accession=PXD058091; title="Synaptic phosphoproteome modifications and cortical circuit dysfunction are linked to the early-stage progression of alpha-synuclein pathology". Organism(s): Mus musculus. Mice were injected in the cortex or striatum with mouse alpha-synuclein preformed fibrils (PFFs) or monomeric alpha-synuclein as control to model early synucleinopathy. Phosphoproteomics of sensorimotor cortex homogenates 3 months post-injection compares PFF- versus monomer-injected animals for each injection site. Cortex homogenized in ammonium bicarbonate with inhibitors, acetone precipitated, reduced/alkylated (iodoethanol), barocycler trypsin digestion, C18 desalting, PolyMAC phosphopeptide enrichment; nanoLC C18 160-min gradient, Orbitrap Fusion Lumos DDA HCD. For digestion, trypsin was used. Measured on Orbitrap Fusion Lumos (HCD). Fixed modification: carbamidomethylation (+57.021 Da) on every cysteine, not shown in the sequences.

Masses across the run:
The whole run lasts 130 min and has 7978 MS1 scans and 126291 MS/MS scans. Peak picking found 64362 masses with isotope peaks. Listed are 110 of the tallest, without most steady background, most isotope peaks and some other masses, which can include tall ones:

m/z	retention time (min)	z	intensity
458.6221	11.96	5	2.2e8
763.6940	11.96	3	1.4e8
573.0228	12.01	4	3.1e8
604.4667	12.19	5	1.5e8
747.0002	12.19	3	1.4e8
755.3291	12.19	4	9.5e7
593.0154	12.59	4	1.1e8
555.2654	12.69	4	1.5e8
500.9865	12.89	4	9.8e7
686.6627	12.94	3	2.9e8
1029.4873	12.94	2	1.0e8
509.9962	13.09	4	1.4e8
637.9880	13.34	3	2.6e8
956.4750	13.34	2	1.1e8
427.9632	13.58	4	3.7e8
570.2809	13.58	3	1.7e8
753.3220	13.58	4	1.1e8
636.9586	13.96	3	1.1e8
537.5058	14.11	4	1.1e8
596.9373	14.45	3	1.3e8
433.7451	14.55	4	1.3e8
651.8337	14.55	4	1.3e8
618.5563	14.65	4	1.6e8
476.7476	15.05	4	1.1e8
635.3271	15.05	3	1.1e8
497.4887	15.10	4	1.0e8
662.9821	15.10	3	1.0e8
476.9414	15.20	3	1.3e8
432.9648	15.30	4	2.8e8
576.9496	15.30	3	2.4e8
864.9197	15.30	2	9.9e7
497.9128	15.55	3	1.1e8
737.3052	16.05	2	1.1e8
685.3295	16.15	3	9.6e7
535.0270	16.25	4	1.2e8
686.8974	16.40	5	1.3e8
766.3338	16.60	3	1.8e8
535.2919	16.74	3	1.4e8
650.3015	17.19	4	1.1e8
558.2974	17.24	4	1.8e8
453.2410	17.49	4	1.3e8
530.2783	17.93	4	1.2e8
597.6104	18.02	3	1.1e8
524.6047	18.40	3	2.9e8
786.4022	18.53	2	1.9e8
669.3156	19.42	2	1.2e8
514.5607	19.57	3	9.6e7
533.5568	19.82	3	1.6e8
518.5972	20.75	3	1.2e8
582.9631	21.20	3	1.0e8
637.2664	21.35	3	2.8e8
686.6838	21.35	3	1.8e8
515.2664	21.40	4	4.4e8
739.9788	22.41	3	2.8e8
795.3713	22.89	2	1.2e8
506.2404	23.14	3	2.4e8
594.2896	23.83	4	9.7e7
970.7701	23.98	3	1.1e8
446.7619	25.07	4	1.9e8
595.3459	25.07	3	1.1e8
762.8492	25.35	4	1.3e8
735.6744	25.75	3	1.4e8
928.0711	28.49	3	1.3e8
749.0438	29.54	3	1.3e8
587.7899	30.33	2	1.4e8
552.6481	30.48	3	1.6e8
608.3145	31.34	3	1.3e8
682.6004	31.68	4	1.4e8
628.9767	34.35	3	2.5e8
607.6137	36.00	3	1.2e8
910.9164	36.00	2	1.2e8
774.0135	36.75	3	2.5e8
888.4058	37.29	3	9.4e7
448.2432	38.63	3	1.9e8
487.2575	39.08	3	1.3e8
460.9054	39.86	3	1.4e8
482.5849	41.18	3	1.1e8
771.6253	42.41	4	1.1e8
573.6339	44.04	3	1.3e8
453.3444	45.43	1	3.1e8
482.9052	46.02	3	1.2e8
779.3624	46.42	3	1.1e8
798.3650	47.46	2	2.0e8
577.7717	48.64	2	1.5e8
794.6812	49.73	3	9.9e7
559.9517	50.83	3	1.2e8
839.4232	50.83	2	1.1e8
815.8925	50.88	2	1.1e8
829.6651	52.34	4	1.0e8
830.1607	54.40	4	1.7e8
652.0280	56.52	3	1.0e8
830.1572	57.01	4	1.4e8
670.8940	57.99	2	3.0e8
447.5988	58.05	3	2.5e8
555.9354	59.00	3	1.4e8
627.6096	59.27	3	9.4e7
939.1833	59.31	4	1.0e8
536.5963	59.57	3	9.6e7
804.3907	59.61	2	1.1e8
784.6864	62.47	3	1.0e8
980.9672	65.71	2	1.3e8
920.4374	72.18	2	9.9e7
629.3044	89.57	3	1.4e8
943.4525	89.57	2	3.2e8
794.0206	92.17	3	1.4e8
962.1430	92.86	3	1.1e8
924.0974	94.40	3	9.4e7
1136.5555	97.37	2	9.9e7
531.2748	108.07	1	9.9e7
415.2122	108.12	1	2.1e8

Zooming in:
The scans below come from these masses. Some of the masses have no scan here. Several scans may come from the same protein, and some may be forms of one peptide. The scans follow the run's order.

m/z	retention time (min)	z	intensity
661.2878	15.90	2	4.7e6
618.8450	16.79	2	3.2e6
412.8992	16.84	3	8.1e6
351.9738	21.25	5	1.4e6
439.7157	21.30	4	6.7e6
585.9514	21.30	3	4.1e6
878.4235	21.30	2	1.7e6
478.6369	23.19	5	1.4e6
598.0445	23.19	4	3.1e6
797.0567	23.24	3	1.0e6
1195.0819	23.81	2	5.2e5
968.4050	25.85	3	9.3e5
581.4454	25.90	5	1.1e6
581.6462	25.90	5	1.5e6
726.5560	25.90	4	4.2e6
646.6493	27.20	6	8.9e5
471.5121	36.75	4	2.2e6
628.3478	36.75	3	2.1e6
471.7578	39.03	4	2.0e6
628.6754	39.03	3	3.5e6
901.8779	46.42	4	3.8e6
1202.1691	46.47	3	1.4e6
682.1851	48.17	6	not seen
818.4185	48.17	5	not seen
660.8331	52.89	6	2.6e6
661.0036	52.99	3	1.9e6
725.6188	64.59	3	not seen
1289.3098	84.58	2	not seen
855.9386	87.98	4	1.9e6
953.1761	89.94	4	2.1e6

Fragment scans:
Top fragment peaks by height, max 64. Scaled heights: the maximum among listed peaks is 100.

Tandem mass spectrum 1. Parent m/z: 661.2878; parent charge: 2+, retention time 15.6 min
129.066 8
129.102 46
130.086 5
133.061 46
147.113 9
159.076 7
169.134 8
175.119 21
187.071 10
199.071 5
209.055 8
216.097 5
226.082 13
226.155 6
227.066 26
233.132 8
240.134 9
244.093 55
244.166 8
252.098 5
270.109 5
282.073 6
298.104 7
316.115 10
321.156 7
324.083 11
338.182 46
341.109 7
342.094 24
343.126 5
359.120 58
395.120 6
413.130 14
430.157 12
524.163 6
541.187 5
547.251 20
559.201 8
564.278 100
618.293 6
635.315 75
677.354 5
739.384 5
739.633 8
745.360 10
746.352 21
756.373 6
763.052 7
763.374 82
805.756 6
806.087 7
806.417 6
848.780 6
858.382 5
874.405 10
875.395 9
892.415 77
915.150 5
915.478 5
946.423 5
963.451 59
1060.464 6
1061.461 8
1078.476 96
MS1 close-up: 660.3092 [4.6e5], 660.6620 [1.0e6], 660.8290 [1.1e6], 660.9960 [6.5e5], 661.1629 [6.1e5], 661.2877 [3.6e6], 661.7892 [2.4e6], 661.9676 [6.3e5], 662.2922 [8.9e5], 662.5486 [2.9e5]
Fragment matches: y1 = 175.119, y2 = 338.182, y4 = 564.278, y5 = 635.315, y6 = 763.374, y7 = 892.415, y8 = 963.451, y9 = 1078.476, b2 = 244.093, b3 = 359.120, b4 = 430.157, b5 = 559.201, y2-NH3 = 321.156, y4-NH3 = 547.251, y5-NH3 = 618.293, y6-H2O = 745.360, y6-NH3 = 746.352, y7-H2O = 874.405, y7-NH3 = 875.395, y8-NH3 = 946.423, y9-H2O = 1060.464, y9-NH3 = 1061.461, b2-H2O = 226.082, b2-NH3 = 227.066, b3-H2O = 341.109, b3-NH3 = 342.094, b4-NH3 = 413.130, b5-H2O = 541.187, a2 = 216.097, int. DA-CO = 159.076, int. DA = 187.071, int. DAE-H2O = 298.104, int. DAE = 316.115
Match: DQDAEQAPEYR
Estimated probability: 99%
Close rivals: -
Source protein: Myelin-oligodendrocyte glycoprotein (Mog, Q61885)

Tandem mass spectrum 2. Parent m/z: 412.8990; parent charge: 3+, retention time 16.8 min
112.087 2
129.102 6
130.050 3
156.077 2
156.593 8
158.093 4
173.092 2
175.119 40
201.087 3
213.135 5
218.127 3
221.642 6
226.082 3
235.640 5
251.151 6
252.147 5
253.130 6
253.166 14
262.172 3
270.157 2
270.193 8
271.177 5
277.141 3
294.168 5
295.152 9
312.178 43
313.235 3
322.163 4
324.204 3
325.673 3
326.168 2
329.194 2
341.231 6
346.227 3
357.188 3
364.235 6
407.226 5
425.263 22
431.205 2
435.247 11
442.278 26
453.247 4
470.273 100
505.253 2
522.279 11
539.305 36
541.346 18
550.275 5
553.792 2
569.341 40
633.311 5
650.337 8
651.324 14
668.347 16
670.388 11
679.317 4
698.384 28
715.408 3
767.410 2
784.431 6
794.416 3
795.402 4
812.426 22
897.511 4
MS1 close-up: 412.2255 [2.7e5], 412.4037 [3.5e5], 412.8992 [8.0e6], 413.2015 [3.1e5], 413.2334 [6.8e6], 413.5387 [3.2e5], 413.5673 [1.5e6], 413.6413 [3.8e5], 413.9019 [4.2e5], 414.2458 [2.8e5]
Fragment matches: y1 = 175.119, y2 = 312.178, y2^2 = 156.593, y3 = 425.263, y3^2 = 213.135, y4 = 539.305, y4^2 = 270.157, y5 = 668.347, y6 = 767.410, b2 = 270.193, b3 = 341.231, b4 = 470.273, b4^2 = 235.640, b5 = 569.341, b6 = 698.384, b7 = 812.426, y1-NH3 = 158.093, y2-H2O = 294.168, y2-NH3 = 295.152, y4-NH3 = 522.279, y5-H2O = 650.337, y5-NH3 = 651.324, y5-H2O^2 = 325.673, y5-NH3^2 = 326.168, y9-NH3^2 = 553.792, b2-NH3 = 253.166, b3-NH3 = 324.204, b4-NH3 = 453.247, b7-H2O = 794.416, b7-NH3 = 795.402, a3 = 313.235, a4 = 442.278, a5 = 541.346, a6 = 670.388, a7 = 784.431, precursor-NH3^3 = 407.226, int. AE-CO = 173.092, int. AE = 201.087, int. LH = 251.151, int. RAE = 357.188, immonium R-NH3 = 112.087
Match: LRAEVENLHR
Estimated probability: 99%
Close rivals: -
Source protein: Myelin-oligodendrocyte glycoprotein (Mog, Q61885)

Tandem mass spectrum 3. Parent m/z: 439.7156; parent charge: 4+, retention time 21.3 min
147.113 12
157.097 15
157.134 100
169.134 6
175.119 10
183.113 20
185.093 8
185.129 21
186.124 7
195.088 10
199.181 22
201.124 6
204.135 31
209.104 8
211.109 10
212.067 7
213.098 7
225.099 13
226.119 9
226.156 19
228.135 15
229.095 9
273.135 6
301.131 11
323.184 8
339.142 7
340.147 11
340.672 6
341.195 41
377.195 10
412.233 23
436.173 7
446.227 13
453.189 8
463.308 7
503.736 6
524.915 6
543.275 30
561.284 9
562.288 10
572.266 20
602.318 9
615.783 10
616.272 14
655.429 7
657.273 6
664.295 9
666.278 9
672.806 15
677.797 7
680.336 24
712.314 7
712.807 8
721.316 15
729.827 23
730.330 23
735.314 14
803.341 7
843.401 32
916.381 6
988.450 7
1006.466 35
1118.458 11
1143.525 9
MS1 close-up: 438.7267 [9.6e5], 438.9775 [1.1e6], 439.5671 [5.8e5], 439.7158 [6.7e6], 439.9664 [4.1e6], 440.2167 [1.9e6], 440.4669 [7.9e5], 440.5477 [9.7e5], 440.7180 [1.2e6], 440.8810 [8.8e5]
Fragment matches: y1 = 147.113, y2 = 204.135, y3 = 341.195, y4 = 412.233, y5 = 543.275, y6 = 680.336, y6^2 = 340.672, y7 = 843.401, y8 = 1006.466, y8^2 = 503.736, y9 = 1143.525, y9^2 = 572.266, y10^2 = 615.783, y12^2 = 729.827, b2 = 185.129, y2-H2O = 186.124, y3-H2O = 323.184, y12-NH3^2 = 721.316, a2 = 157.134, int. HG = 195.088, int. AH = 209.104, int. SH = 225.099, int. LN = 228.135, int. NN = 229.095, int. HY-CO = 273.135, int. HY = 301.131, int. NSH = 339.142, int. HMA = 340.147, int. NNSH = 453.189, y12^2 iso1 = 730.330
Match: ALLNNSHYYHMAHGK
Estimated probability: 99%
Close rivals: -
Source protein: Dihydrolipoyl dehydrogenase, mitochondrial (Dld, O08749)

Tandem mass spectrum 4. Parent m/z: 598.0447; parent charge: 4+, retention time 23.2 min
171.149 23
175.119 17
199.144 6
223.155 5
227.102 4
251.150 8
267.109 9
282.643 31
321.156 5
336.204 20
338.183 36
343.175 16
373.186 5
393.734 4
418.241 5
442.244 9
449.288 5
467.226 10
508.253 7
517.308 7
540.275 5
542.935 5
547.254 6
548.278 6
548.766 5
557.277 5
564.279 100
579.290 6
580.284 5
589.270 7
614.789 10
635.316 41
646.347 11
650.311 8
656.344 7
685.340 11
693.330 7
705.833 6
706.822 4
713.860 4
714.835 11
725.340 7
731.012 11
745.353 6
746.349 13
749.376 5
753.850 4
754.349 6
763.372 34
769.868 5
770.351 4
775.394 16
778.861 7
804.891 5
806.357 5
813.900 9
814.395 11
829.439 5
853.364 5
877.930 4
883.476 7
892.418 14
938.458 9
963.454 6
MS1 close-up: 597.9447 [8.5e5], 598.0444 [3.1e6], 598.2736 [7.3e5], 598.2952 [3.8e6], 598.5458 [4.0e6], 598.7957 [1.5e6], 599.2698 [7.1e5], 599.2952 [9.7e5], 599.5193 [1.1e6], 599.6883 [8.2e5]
Against scan 1, the neutral mass is about 1067.59 Da heavier. Recurring here: scan 1's y1, y2, y4, y5, y6, y7 and y8.
Fragment matches: y1 = 175.119, y2 = 338.183, y3 = 467.226, y4 = 564.279, y4^2 = 282.643, y5 = 635.316, y6 = 763.372, y7 = 892.418, y8 = 963.454, y12^2 = 725.340, y13^2 = 753.850, y18^3 = 731.012, b2 = 199.144, b3 = 336.204, b4 = 449.288, b7 = 883.476, b7^2 = 442.244, b11^2 = 656.344, b12^2 = 713.860, b13^2 = 749.376, b14^2 = 813.900, b14^3 = 542.935, b15^2 = 877.930, y2-NH3 = 321.156, y4-NH3 = 547.254, y6-NH3 = 746.349, y6-H2O^2 = 373.186, b14-H2O^2 = 804.891, a2 = 171.149, int. HL-CO = 223.155, int. PE = 227.102, int. HL = 251.150, y13^2 iso1 = 754.349, b14^2 iso1 = 814.395
Match: VVHLYRN(deam)GKDQDAEQAPEYR
Estimated probability: 95%
Close rivals: -
Source protein: Myelin-oligodendrocyte glycoprotein (Mog, Q61885)

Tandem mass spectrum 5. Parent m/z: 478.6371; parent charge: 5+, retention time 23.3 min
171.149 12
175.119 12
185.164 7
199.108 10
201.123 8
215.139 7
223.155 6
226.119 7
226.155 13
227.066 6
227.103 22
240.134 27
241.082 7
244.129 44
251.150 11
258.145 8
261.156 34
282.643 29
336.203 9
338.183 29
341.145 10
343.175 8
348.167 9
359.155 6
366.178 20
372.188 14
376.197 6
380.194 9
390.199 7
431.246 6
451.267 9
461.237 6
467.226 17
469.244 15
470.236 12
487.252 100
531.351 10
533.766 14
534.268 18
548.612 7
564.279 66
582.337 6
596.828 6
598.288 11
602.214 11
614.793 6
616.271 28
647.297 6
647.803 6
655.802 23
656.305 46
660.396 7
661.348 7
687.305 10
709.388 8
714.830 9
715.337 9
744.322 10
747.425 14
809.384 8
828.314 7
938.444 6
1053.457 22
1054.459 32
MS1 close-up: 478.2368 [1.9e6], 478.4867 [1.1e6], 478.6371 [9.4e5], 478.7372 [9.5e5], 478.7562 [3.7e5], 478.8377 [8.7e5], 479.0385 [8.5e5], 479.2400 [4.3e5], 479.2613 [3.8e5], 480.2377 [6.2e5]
The same neutral mass as scan 4, in a different charge state and at about the same time. Shared peaks include scan 4's b3, y1, y2, y3, y4 and y4^2.
Fragment matches: y1 = 175.119, y2 = 338.183, y3 = 467.226, y4 = 564.279, y4^2 = 282.643, b3 = 336.203, a2 = 171.149
Match: VVHLYRN(deam)GKDQDAEQAPEYR
Estimated probability: 70%
Close rivals: anything else - 30%
Source protein: Myelin-oligodendrocyte glycoprotein (Mog, Q61885), if the peptide is right

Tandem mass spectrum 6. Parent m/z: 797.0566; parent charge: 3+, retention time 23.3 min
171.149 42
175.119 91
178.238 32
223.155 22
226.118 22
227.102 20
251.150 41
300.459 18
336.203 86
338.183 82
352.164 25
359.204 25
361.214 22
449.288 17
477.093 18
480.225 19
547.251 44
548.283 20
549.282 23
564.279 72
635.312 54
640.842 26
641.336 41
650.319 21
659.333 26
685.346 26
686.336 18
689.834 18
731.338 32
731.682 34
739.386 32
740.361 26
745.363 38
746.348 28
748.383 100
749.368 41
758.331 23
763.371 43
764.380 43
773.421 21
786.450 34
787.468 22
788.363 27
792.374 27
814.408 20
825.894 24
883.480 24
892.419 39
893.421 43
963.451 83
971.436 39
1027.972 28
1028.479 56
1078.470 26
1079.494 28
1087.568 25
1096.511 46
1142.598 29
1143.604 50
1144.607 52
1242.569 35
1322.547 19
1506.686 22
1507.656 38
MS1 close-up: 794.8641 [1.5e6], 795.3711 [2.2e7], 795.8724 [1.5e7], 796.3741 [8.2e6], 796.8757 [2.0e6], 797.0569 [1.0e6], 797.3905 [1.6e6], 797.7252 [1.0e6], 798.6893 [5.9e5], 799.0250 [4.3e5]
The same neutral mass as scan 4, in a different charge state and at about the same time. The peaks in common include that scan's b13^2, y1, y2, y4, y5, y6, y7 and y8.
Fragment matches: y1 = 175.119, y2 = 338.183, y4 = 564.279, y5 = 635.312, y6 = 763.371, y7 = 892.419, y8 = 963.451, y9 = 1078.470, y13 = 1506.686, b3 = 336.203, b4 = 449.288, b7 = 883.480, b13^2 = 749.368, y4-NH3 = 547.251, y6-H2O = 745.363, y6-NH3 = 746.348, b13-H2O^2 = 740.361, a2 = 171.149, int. LYRN(deam) = 548.283, y7 iso1 = 893.421
Match: VVHLYRN(deam)GKDQDAEQAPEYR
Estimated probability: 75%
Close rivals: VVHLYR(cit)NGKDQDAEQAPEYR - 15%
The peaks do not settle the modification site.
Source protein: Myelin-oligodendrocyte glycoprotein (Mog, Q61885)

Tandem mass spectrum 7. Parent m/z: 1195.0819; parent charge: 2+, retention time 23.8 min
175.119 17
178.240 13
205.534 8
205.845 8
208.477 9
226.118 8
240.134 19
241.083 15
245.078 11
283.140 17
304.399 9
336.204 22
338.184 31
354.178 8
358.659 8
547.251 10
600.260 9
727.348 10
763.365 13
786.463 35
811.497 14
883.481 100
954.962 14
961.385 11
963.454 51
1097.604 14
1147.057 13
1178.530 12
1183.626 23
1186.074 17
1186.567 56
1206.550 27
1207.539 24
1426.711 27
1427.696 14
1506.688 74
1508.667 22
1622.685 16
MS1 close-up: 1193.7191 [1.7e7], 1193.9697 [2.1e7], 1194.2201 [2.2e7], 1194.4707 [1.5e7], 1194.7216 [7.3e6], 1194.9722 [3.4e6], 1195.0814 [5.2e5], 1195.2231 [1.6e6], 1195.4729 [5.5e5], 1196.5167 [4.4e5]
Same neutral mass as scan 4, at another charge. Shared peaks include that scan's b3, b7, y1, y2 and y8.
Fragment matches: y1 = 175.119, y2 = 338.184, y8 = 963.454, y10 = 1206.550, y13 = 1506.688, b3 = 336.204, b7 = 883.481, b10 = 1183.626, b12 = 1426.711, y4-NH3 = 547.251, precursor-H2O^2 = 1186.074, precursor-NH3^2 = 1186.567
Match: VVHLYRN(deam)GKDQDAEQAPEYR
Estimated probability: 90%
Close rivals: -
Source protein: Myelin-oligodendrocyte glycoprotein (Mog, Q61885)

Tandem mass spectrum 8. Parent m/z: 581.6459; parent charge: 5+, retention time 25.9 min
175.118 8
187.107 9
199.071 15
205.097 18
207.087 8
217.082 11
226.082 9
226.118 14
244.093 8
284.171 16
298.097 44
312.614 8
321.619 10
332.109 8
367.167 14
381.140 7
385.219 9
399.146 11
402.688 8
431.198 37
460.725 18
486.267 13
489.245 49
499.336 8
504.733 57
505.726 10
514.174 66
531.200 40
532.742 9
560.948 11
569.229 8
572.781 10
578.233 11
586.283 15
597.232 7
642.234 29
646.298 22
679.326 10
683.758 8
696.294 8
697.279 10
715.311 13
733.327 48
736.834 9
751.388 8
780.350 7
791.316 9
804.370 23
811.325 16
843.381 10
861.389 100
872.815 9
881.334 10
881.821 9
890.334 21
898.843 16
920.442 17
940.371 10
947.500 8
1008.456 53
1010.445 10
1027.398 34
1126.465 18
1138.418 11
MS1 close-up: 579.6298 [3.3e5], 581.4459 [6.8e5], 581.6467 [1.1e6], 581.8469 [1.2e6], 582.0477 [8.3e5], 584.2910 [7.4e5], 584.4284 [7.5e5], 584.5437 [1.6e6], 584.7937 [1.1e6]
Fragment matches: y2 = 284.171, y3 = 385.219, y4 = 486.267, y5 = 646.298, y6 = 733.327, y6^2 = 367.167, y7 = 804.370, y7^2 = 402.688, y8 = 861.389, y8^2 = 431.198, y9 = 1008.456, y9^2 = 504.733, b2 = 298.097, b3 = 399.146, b4 = 514.174, b5 = 642.234, b5^2 = 321.619, b11^2 = 683.758, b15^2 = 898.843, y8-H2O = 843.381, b5-H2O^2 = 312.614, b15-NH3^2 = 890.334, int. TD-H2O = 199.071, int. FG = 205.097, int. TD = 217.082, int. DQ = 244.093, int. DTD = 332.109
Match: HCTDQQSENHEVDTDVFGASCTTHK selected as M+1
Estimated probability: 99%
Close rivals: -
Source protein: RAB7A-interacting MON1-CCZ1 complex subunit 1 (Rimoc1, Q8BR90)

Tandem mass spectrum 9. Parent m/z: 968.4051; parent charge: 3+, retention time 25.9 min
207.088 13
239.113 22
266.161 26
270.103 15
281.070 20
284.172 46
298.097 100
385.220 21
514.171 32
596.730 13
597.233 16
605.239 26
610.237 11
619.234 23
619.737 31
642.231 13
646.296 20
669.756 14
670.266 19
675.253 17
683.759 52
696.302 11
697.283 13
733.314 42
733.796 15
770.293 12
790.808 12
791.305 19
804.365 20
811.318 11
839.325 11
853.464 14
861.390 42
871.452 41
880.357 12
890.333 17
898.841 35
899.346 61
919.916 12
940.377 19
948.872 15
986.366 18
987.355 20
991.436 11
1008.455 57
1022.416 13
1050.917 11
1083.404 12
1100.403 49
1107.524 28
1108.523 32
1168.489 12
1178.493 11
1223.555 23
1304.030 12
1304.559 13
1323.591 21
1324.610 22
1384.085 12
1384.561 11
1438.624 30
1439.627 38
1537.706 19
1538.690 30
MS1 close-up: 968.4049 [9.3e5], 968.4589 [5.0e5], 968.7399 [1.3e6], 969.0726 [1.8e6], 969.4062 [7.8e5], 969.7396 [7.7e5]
Fragment matches: y2 = 284.172, y3 = 385.220, y5 = 646.296, y7 = 804.365, y8 = 861.390, y9 = 1008.455, y10 = 1107.524, y12 = 1323.591, y13 = 1438.624, y14 = 1537.706, b2 = 298.097, b4 = 514.171, b5 = 642.231, b6 = 770.293, b8 = 986.366, b9 = 1100.403, b10^2 = 619.234, b11^2 = 683.759, b13^2 = 790.808, b15^2 = 898.841, y2-H2O = 266.161, y9-NH3 = 991.436, b10-H2O^2 = 610.237, b11-NH3^2 = 675.253, b15-NH3^2 = 890.333, a2 = 270.103, int. TH = 239.113, b10^2 iso1 = 619.737, b13^2 iso1 = 791.305, b15^2 iso1 = 899.346, y10 iso1 = 1108.523, y13 iso1 = 1439.627
Match: HCTDQQSENHEVDTDVFGASCTTHK
Estimated probability: 99%
Close rivals: -
Source protein: RAB7A-interacting MON1-CCZ1 complex subunit 1 (Rimoc1, Q8BR90)

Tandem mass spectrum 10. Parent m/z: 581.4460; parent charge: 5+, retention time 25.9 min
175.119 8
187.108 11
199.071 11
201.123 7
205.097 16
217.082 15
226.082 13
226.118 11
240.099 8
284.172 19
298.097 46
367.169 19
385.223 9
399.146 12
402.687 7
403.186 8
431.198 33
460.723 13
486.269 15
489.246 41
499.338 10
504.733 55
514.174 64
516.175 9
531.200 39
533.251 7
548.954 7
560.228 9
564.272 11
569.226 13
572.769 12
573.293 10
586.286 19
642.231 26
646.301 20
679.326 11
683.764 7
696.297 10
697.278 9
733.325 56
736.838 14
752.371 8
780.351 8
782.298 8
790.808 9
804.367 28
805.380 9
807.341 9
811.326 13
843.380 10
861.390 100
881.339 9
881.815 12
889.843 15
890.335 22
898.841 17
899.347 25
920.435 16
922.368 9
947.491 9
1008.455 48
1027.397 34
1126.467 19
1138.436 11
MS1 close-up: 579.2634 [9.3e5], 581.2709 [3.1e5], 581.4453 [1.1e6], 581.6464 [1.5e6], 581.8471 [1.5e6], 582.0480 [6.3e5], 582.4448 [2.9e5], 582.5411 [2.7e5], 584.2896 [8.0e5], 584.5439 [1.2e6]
The same neutral mass as scan 9, in a different charge state and at about the same time. Recurring here: that scan's b13^2, b15^2, y2, y3, y5, y7, y8 and y9.
Fragment matches: y2 = 284.172, y3 = 385.223, y4 = 486.269, y5 = 646.301, y6 = 733.325, y6^2 = 367.169, y7 = 804.367, y7^2 = 402.687, y8 = 861.390, y8^2 = 431.198, y9 = 1008.455, y9^2 = 504.733, b2 = 298.097, b3 = 399.146, b4 = 514.174, b5 = 642.231, b11^2 = 683.764, b13^2 = 790.808, b15^2 = 898.841, y8-H2O = 843.380, b13-NH3^2 = 782.298, b15-H2O^2 = 889.843, b15-NH3^2 = 890.335, int. TD-H2O = 199.071, int. FG = 205.097, int. TD = 217.082, b15^2 iso1 = 899.347
Match: HCTDQQSENHEVDTDVFGASCTTHK
Estimated probability: 99%
Close rivals: -
Source protein: RAB7A-interacting MON1-CCZ1 complex subunit 1 (Rimoc1, Q8BR90)

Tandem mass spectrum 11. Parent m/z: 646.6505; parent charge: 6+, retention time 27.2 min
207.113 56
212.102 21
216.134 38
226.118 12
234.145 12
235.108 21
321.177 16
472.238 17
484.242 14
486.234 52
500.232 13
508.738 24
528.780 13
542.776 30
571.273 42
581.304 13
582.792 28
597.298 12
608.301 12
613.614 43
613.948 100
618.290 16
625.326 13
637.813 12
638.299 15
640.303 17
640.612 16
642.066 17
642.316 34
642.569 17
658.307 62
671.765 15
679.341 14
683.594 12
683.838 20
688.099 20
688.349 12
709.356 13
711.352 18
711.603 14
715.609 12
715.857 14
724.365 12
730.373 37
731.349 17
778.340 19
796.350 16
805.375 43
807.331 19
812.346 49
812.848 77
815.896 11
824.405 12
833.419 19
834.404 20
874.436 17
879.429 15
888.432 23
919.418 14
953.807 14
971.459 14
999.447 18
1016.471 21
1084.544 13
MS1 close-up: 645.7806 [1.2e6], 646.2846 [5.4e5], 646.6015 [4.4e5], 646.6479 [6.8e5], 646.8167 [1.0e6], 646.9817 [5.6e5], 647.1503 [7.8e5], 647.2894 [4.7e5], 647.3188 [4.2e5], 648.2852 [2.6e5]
Fragment matches: y2 = 234.145, y3 = 321.177, y4 = 484.242, y5 = 571.273, y6 = 658.307, y7 = 805.375, y8 = 919.418, y9 = 1016.471, y9^2 = 508.738, b2 = 235.108, b8 = 834.404, b9 = 971.459, b9^2 = 486.234, b10 = 1084.544, b10^2 = 542.776, b27^3 = 953.807, y2-H2O = 216.134, y9-NH3 = 999.447, b11-NH3^2 = 582.792, a2 = 207.113, int. PAG = 226.118
Match: SFESKPSAHLPAGHHSEPAKPVHSQSQPNFSSYSSK
Estimated probability: 90%
Close rivals: -
Source protein: Tight junction protein 1 (Tjp1, P39447)

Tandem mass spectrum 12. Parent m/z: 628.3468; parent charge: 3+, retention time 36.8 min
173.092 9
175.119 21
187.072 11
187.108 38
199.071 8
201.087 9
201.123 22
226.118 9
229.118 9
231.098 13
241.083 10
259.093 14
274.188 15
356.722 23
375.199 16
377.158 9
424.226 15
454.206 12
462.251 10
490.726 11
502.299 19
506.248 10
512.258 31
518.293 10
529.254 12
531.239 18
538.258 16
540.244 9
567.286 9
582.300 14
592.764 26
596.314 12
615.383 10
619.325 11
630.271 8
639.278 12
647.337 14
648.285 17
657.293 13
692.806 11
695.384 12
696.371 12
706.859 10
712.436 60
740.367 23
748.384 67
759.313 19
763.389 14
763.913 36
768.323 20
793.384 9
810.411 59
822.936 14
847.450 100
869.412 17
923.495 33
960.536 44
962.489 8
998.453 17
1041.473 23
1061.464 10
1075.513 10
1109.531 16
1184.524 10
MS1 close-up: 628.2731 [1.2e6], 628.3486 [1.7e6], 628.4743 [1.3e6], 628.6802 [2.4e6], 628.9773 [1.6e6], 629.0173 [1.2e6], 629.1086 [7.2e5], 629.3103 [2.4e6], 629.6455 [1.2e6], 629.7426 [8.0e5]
Fragment matches: y4 = 518.293, y5 = 647.337, y6 = 748.384, y7 = 847.450, y7^2 = 424.226, y8 = 960.536, y14^2 = 763.913, b2 = 229.118, b7 = 696.371, b8 = 810.411, b9 = 923.495, b9^2 = 462.251, b8-NH3 = 793.384, a2 = 201.123, int. PNGAN = 454.206, int. PNGANI = 567.286
Match: DLKPNGANILVTEENKK
Estimated probability: 99%
Close rivals: -
Source protein: E3 ubiquitin-protein ligase HUWE1 (Huwe1, Q7TMY8)

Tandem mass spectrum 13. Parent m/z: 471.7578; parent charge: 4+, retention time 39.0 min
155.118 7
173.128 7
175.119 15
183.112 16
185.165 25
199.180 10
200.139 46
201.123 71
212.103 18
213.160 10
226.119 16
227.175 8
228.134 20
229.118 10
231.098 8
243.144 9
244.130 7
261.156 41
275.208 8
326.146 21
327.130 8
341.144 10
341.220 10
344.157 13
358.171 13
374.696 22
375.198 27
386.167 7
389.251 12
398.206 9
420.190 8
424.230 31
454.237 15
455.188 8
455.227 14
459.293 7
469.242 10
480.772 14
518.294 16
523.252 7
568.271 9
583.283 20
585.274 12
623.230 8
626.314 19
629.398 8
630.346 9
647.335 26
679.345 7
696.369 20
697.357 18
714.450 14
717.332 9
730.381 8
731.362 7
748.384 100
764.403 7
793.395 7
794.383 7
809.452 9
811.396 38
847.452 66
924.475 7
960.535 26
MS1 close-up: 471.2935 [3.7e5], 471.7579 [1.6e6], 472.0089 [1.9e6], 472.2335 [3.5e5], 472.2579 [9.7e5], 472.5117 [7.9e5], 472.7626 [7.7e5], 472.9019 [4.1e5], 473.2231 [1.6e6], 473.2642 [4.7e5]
Against scan 12, the neutral mass is about 0.98 Da heavier. The peaks in common include scan 12's b2, y4, y5, y6, y7, y7^2 and y8. Moved by the same mass, divided by the ion's charge: that scan's b7 to 697.357, b8 to 811.396, b9 to 924.475, y14^2 to 764.403.
Fragment matches: y2 = 275.208, y3 = 389.251, y4 = 518.294, y5 = 647.335, y6 = 748.384, y6^2 = 374.696, y7 = 847.452, y7^2 = 424.230, y8 = 960.535, y8^2 = 480.772, y14^2 = 764.403, b2 = 229.118, b6 = 626.314, b7 = 697.357, b8 = 811.396, b9 = 924.475, y6-NH3 = 731.362, b7-H2O = 679.345, a2 = 201.123, int. LV-CO = 185.165, int. IL-CO = 199.180, int. NI-CO = 200.139, int. LV = 213.160, int. IL = 227.175, int. NI = 228.134, int. TE = 231.098, int. NK = 243.144, int. PN(deam)GA = 341.144, int. NIL = 341.220, int. KPN(deam)G = 398.206, int. PN(deam)GAN = 455.188, int. PN(deam)GANI = 568.271
Match: DLKPN(deam)GANILVTEENKK
Estimated probability: 90%
Close rivals: DLKPNGAN(deam)ILVTEENKK - 5%
The peaks do not settle the modification site.
Source protein: E3 ubiquitin-protein ligase HUWE1 (Huwe1, Q7TMY8)

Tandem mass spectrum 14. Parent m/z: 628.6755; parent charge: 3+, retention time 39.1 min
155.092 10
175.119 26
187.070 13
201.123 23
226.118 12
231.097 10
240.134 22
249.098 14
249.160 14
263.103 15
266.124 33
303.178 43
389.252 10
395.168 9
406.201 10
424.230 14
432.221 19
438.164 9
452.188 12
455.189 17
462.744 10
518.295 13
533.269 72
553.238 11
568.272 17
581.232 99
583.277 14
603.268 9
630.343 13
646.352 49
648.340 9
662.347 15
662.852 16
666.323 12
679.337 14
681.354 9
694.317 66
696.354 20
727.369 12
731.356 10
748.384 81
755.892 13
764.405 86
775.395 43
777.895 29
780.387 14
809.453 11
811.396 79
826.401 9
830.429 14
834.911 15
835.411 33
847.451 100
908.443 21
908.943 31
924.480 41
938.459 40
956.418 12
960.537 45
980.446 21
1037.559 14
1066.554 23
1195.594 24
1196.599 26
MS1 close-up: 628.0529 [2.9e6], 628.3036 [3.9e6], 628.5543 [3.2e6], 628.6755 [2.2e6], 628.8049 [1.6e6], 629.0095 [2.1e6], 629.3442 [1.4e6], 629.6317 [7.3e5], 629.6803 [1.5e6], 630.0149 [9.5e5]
The same neutral mass as scan 13, in a different charge state and at about the same time. Shared peaks include scan 13's b9, y3, y4, y6, y7, y7^2, y8 and y14^2.
Fragment matches: y3 = 389.252, y4 = 518.295, y6 = 748.384, y7 = 847.451, y7^2 = 424.230, y8 = 960.537, y14^2 = 764.405, b8 = 811.396, b8^2 = 406.201, b9 = 924.480, b9^2 = 462.744, b10 = 1037.559, y6-NH3 = 731.356, y7-NH3 = 830.429, y14-NH3^2 = 755.892, b7-H2O = 679.337, a2 = 201.123, int. PN(deam)GAN = 455.189, int. PN(deam)GANI = 568.272
Match: DLKPN(deam)GANILVTEENKK
Estimated probability: 55%
Close rivals: DLKPNGAN(deam)ILVTEENKK - 30%
The peaks do not settle the modification site.
Source protein: E3 ubiquitin-protein ligase HUWE1 (Huwe1, Q7TMY8)

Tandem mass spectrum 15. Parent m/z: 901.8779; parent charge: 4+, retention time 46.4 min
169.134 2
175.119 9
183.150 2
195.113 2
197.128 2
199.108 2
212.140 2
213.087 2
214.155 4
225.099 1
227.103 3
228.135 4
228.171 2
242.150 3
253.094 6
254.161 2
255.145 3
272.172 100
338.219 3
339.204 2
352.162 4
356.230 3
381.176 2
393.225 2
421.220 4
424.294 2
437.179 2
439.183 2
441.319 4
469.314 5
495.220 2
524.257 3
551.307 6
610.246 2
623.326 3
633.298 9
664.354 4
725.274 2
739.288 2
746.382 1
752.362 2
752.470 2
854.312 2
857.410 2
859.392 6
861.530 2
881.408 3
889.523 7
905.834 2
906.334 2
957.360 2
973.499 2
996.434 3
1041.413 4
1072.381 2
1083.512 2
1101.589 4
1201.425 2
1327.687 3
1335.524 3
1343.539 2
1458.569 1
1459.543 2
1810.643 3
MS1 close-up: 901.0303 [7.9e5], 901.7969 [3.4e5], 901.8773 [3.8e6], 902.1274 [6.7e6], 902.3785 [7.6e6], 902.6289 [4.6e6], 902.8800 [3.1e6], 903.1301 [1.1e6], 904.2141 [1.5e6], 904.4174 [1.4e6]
Fragment matches: y1 = 175.119, y2 = 272.172, y4 = 524.257, y5 = 623.326, y6 = 752.362, y7 = 881.408, y8 = 996.434, b2 = 228.171, b3 = 356.230, b4 = 469.314, b7 = 752.470, b8 = 889.523, b10^2 = 551.307, b12 = 1327.687, b12^2 = 664.354, y2-H2O = 254.161, y2-NH3 = 255.145, y11-H3PO4 = 1343.539, y12-H3PO4 = 1458.569, b3-H2O = 338.219, b3-NH3 = 339.204, a4 = 441.319, a8 = 861.530, int. PV-CO = 169.134, int. PV = 197.128, int. PE-CO = 199.108, int. PD = 213.087, int. QI-CO = 214.155, int. SH = 225.099, int. PE = 227.103, int. VQ = 228.135, int. QI = 242.150, int. HD = 253.094, int. VHD = 352.162, int. PVSH = 421.220, int. SHPD = 437.179, int. PDPE = 439.183, int. EEVH = 495.220, int. PVSHPD = 633.298
Match: KVQIPVSHPDPEPVS(ph)DNEDDS(ph)YDEEVHDPR
Estimated probability: 95%
Close rivals: -
Source protein: Tight junction protein 1 (Tjp1, P39447)

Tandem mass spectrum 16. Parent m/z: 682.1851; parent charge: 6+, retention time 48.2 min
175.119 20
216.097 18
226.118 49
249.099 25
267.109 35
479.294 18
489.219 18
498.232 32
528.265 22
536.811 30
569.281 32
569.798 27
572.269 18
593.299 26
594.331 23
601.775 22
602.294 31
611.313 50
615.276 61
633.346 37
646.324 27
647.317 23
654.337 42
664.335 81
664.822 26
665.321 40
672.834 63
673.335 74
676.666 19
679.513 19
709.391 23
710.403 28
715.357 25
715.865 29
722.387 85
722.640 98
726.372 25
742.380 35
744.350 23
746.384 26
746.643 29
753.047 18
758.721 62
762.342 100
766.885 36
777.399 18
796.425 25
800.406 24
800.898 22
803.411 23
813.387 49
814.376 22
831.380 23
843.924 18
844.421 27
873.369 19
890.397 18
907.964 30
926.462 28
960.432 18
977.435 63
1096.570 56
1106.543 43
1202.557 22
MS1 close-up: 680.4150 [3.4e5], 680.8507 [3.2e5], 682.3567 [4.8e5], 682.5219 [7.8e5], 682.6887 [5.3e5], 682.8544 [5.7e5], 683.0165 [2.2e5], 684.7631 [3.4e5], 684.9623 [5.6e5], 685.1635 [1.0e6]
Fragment matches: y5 = 615.276, y6 = 762.342, y7 = 890.397, y8 = 977.435, y8^2 = 489.219, y10 = 1202.557, y10^2 = 601.775, y21^3 = 726.372, y22^3 = 758.721, b5 = 572.269, b7 = 744.350, b8 = 831.380, b10 = 1106.543, b11^2 = 602.294, b13^2 = 715.357, b15^2 = 800.406, b16^2 = 843.924, b17^2 = 907.964, b24^3 = 803.411, y7-NH3 = 873.369, b2-H2O = 226.118, b8-H2O = 813.387, b9-H2O = 960.432, b11-H2O^2 = 593.299, int. GAS = 216.097, b13^2 iso1 = 715.865, b16^2 iso1 = 844.421
Match: KDVNDTASFKPPEVASKPPGASLAGPKPVPQSQFSEHDK
Estimated probability: 90%
Close rivals: -
Source protein: Tight junction protein 1 (Tjp1, P39447)

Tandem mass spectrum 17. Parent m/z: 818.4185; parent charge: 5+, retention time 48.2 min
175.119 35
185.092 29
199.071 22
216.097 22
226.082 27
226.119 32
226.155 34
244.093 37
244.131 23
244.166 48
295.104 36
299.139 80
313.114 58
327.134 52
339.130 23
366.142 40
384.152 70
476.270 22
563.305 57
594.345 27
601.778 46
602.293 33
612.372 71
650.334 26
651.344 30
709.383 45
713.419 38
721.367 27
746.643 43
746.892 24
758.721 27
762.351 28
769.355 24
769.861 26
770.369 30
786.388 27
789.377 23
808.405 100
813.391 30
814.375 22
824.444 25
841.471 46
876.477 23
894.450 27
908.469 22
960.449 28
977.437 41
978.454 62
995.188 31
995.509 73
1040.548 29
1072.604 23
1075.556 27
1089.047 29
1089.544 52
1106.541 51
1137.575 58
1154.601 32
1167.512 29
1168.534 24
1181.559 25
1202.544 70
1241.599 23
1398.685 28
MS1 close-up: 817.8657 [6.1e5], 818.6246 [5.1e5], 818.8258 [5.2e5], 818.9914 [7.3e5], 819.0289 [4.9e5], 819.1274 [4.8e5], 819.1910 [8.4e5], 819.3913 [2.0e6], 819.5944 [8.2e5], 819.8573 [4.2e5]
Same neutral mass as scan 16, at another charge and at about the same time. Recurring here: that scan's b10, b11^2, y6, y8, y10, y10^2 and y22^3.
Fragment matches: y6 = 762.351, y8 = 977.437, y10 = 1202.544, y10^2 = 601.778, y12 = 1398.685, y18^3 = 651.344, y21^2 = 1089.047, y22^2 = 1137.575, y22^3 = 758.721, b2 = 244.131, b9 = 978.454, b10 = 1106.541, b11^2 = 602.293, b30^3 = 995.188, y5-H2O^2 = 299.139, b2-H2O = 226.119, b9-H2O = 960.449, int. GAS = 216.097, y21^2 iso1 = 1089.544
Match: KDVNDTASFKPPEVASKPPGASLAGPKPVPQSQFSEHDK
Estimated probability: 90%
Close rivals: -
Source protein: Tight junction protein 1 (Tjp1, P39447)

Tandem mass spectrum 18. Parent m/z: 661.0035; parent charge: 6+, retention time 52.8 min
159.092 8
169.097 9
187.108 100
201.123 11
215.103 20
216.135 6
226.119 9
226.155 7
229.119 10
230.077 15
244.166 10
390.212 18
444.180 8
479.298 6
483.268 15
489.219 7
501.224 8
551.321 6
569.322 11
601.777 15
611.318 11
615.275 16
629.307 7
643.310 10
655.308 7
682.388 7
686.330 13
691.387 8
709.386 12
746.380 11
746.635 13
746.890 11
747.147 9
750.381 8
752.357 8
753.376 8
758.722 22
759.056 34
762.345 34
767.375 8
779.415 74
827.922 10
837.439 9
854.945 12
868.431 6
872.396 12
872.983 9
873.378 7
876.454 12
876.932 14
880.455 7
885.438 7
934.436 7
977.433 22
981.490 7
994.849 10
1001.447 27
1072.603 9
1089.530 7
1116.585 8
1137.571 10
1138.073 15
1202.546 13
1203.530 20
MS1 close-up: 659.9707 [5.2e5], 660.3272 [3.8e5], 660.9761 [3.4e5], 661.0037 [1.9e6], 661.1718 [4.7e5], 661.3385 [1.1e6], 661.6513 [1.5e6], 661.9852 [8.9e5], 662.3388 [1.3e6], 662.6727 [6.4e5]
Fragment matches: y5 = 615.275, y6 = 762.345, y8 = 977.433, y8^2 = 489.219, y10 = 1202.546, y10^2 = 601.777, y22^2 = 1137.571, y22^3 = 758.722, y29^3 = 994.849, b2 = 215.103, y7-H2O = 872.396, y7-NH3 = 873.378, a2 = 187.108, int. PGA = 226.119, y22^3 iso1 = 759.056, y22^2 iso1 = 1138.073
Match: DVNDTASFKPPEVASKPPGASLAGPKPVPQSQFSEHDK selected as M+1
Estimated probability: 50%
Close rivals: DVNDTASFKPPEVASKPPGASLAGPKPVPQ(deam)SQFSEHDK - 5%; anything else - 45%
The 1 Da shift has two readings: isotope or deamidation.
Source protein: Tight junction protein 1 (Tjp1, P39447), if the peptide is right

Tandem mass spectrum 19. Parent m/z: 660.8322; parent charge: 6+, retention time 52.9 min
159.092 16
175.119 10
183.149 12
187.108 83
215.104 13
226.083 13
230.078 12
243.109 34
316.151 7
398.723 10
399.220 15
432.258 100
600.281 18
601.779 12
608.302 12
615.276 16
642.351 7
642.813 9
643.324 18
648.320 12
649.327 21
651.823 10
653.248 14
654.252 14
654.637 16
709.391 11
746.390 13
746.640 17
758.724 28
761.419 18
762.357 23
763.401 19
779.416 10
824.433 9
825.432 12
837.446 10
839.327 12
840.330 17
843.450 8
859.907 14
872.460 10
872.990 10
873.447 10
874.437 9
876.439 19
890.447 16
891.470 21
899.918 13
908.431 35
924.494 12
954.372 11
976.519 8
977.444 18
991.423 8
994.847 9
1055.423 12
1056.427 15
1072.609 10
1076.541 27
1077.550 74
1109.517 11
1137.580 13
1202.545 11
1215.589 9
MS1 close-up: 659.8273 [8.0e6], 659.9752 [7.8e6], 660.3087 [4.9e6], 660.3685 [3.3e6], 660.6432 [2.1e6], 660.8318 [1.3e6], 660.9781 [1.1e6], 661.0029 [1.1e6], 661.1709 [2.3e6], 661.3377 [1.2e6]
Relative to scan 17, the neutral mass is about 128.11 Da lighter. Recurring here: scan 17's y8, y10, y10^2, y22^2 and y22^3.
Fragment matches: y5 = 615.276, y8 = 977.444, y10 = 1202.545, y10^2 = 601.779, y16^2 = 876.439, y22^2 = 1137.580, y22^3 = 758.724, y29^3 = 994.847, b2 = 215.104, a2 = 187.108
Match: DVNDTASFKPPEVASKPPGASLAGPKPVPQSQFSEHDK
Estimated probability: 60%
Close rivals: anything else - 40%
Source protein: Tight junction protein 1 (Tjp1, P39447), if the peptide is right

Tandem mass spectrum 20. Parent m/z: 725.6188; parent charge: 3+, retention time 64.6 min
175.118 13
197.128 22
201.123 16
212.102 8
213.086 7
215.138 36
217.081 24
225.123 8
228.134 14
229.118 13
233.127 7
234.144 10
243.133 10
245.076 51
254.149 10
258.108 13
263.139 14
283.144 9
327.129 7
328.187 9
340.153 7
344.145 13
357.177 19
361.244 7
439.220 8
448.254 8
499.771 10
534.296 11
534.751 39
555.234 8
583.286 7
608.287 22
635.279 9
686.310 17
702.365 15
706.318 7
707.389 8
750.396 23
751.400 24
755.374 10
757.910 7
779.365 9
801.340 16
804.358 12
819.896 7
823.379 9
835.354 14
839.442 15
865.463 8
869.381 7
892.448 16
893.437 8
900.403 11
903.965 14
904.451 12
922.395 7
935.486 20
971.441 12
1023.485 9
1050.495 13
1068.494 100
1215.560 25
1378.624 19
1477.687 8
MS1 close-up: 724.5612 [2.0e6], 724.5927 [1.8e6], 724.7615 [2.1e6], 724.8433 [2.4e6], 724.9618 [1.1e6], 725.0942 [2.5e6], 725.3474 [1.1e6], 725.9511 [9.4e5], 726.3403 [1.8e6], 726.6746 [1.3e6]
Fragment matches: no assignments
Match: unidentified
A peptide near this m/z would explain some peaks: DEVQEVVYFPAVDHDAESK, charge 3, m/z 726.34; its peaks: y2 = 234.144, b2 = 245.076, b3 = 344.145, y6 = 686.310, y7 = 801.340, y8 = 900.403, y9 = 971.441, y10 = 1068.494, y11 = 1215.560, y12 = 1378.624, y13 = 1477.687

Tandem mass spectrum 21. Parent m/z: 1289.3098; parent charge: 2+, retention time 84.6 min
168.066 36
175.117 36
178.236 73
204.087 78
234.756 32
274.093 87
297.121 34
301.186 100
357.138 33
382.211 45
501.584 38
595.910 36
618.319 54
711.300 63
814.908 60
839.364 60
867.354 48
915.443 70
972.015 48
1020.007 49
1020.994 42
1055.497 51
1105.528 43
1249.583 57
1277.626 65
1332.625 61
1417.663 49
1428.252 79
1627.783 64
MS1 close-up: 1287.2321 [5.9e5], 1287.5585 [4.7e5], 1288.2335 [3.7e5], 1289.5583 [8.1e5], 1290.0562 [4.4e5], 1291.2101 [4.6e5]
Fragment matches: no assignments
Match: unknown

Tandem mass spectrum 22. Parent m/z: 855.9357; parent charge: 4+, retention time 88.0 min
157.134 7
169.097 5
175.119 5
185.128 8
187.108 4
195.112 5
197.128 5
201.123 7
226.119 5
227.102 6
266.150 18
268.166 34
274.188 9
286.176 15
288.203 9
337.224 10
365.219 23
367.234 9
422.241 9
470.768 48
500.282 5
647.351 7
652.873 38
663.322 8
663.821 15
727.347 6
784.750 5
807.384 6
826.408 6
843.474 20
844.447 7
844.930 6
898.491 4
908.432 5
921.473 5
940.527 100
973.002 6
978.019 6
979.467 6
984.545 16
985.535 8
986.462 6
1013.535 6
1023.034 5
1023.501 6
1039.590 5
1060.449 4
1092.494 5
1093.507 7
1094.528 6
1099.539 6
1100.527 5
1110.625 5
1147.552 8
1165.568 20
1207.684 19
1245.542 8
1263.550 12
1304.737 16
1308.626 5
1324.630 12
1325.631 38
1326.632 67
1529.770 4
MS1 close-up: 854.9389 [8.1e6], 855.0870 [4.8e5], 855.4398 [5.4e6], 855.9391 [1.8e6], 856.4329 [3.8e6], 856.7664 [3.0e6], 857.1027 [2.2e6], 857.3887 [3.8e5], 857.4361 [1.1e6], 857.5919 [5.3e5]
Fragment matches: y1 = 175.119, y2 = 288.203, y8 = 984.545, y13 = 1529.770, y18^2 = 973.002, b26^2 = 1324.630, y19-H2O^2 = 1013.535, b8-H3PO4 = 826.408, b10-H2O = 1060.449, a2 = 201.123
Match: EVSSRPST(ph)PGLSVVSGISATSEDIPNKIEDLR
Estimated probability: 20%
Close rivals: EVSSRPS(ph)TPGLSVVSGISATSEDIPNKIEDLR - 10%; EVS(ph)SRPSTPGLSVVSGISATSEDIPNKIEDLR - 10%; EVSS(ph)RPSTPGLSVVSGISATSEDIPNKIEDLR - 10%; anything else - 50%
The peaks do not settle the modification site.
Source protein: GTPase-activating protein and VPS9 domain-containing protein 1 (Gapvd1, Q6PAR5), if the peptide is right

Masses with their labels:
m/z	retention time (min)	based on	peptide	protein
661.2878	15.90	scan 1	DQDAEQAPEYR	Mog
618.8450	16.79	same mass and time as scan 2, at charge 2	LRAEVENLHR	Mog
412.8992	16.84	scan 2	LRAEVENLHR	Mog
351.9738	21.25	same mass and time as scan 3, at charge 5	ALLNNSHYYHMAHGK	Dld
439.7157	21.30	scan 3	ALLNNSHYYHMAHGK	Dld
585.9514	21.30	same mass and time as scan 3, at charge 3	ALLNNSHYYHMAHGK	Dld
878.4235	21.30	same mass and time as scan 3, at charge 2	ALLNNSHYYHMAHGK	Dld
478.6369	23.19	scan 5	VVHLYRN(deam)GKDQDAEQAPEYR (uncertain)	Mog, if the peptide is right
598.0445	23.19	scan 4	VVHLYRN(deam)GKDQDAEQAPEYR	Mog
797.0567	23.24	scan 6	VVHLYRN(deam)GKDQDAEQAPEYR (site uncertain)	Mog
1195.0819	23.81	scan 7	VVHLYRN(deam)GKDQDAEQAPEYR	Mog
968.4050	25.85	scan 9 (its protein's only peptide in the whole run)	HCTDQQSENHEVDTDVFGASCTTHK	Rimoc1 (rests on one peptide)
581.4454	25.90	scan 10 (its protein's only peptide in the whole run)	HCTDQQSENHEVDTDVFGASCTTHK	Rimoc1 (rests on one peptide)
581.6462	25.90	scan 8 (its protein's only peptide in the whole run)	HCTDQQSENHEVDTDVFGASCTTHK selected as M+1	Rimoc1 (rests on one peptide)
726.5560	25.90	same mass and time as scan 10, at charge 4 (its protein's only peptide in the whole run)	HCTDQQSENHEVDTDVFGASCTTHK	Rimoc1 (rests on one peptide)
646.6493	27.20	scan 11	SFESKPSAHLPAGHHSEPAKPVHSQSQPNFSSYSSK	Tjp1
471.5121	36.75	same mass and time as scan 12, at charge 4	DLKPNGANILVTEENKK	Huwe1
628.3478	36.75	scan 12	DLKPNGANILVTEENKK	Huwe1
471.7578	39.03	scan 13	DLKPN(deam)GANILVTEENKK (site uncertain)	Huwe1
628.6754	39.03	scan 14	DLKPN(deam)GANILVTEENKK (site uncertain)	Huwe1
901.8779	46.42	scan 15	KVQIPVSHPDPEPVS(ph)DNEDDS(ph)YDEEVHDPR	Tjp1
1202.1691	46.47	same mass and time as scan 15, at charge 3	KVQIPVSHPDPEPVS(ph)DNEDDS(ph)YDEEVHDPR	Tjp1
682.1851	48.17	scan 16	KDVNDTASFKPPEVASKPPGASLAGPKPVPQSQFSEHDK	Tjp1
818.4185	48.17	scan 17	KDVNDTASFKPPEVASKPPGASLAGPKPVPQSQFSEHDK	Tjp1
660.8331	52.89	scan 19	DVNDTASFKPPEVASKPPGASLAGPKPVPQSQFSEHDK (uncertain)	Tjp1, if the peptide is right
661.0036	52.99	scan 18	DVNDTASFKPPEVASKPPGASLAGPKPVPQSQFSEHDK selected as M+1 (uncertain)	Tjp1, if the peptide is right
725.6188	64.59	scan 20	no label	-
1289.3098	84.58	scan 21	no label	-
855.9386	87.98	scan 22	EVSSRPST(ph)PGLSVVSGISATSEDIPNKIEDLR (only a guess)	Gapvd1, if the peptide is right
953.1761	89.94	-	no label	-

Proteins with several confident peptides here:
- Scans 1, 2, 4, 6 and 7: 3 peptides of Myelin-oligodendrocyte glycoprotein (Mog, Q61885). These scans cover residues 75-94 and 185-194 of its 246 residues. Scan 5 may belong here too.
- Scans 11, 15, 16 and 17: 3 peptides of Tight junction protein 1 (Tjp1, P39447). These scans cover residues 111-140, 1282-1320 and 1365-1400 of its 1745 residues. Scans 18 and 19 may belong here too.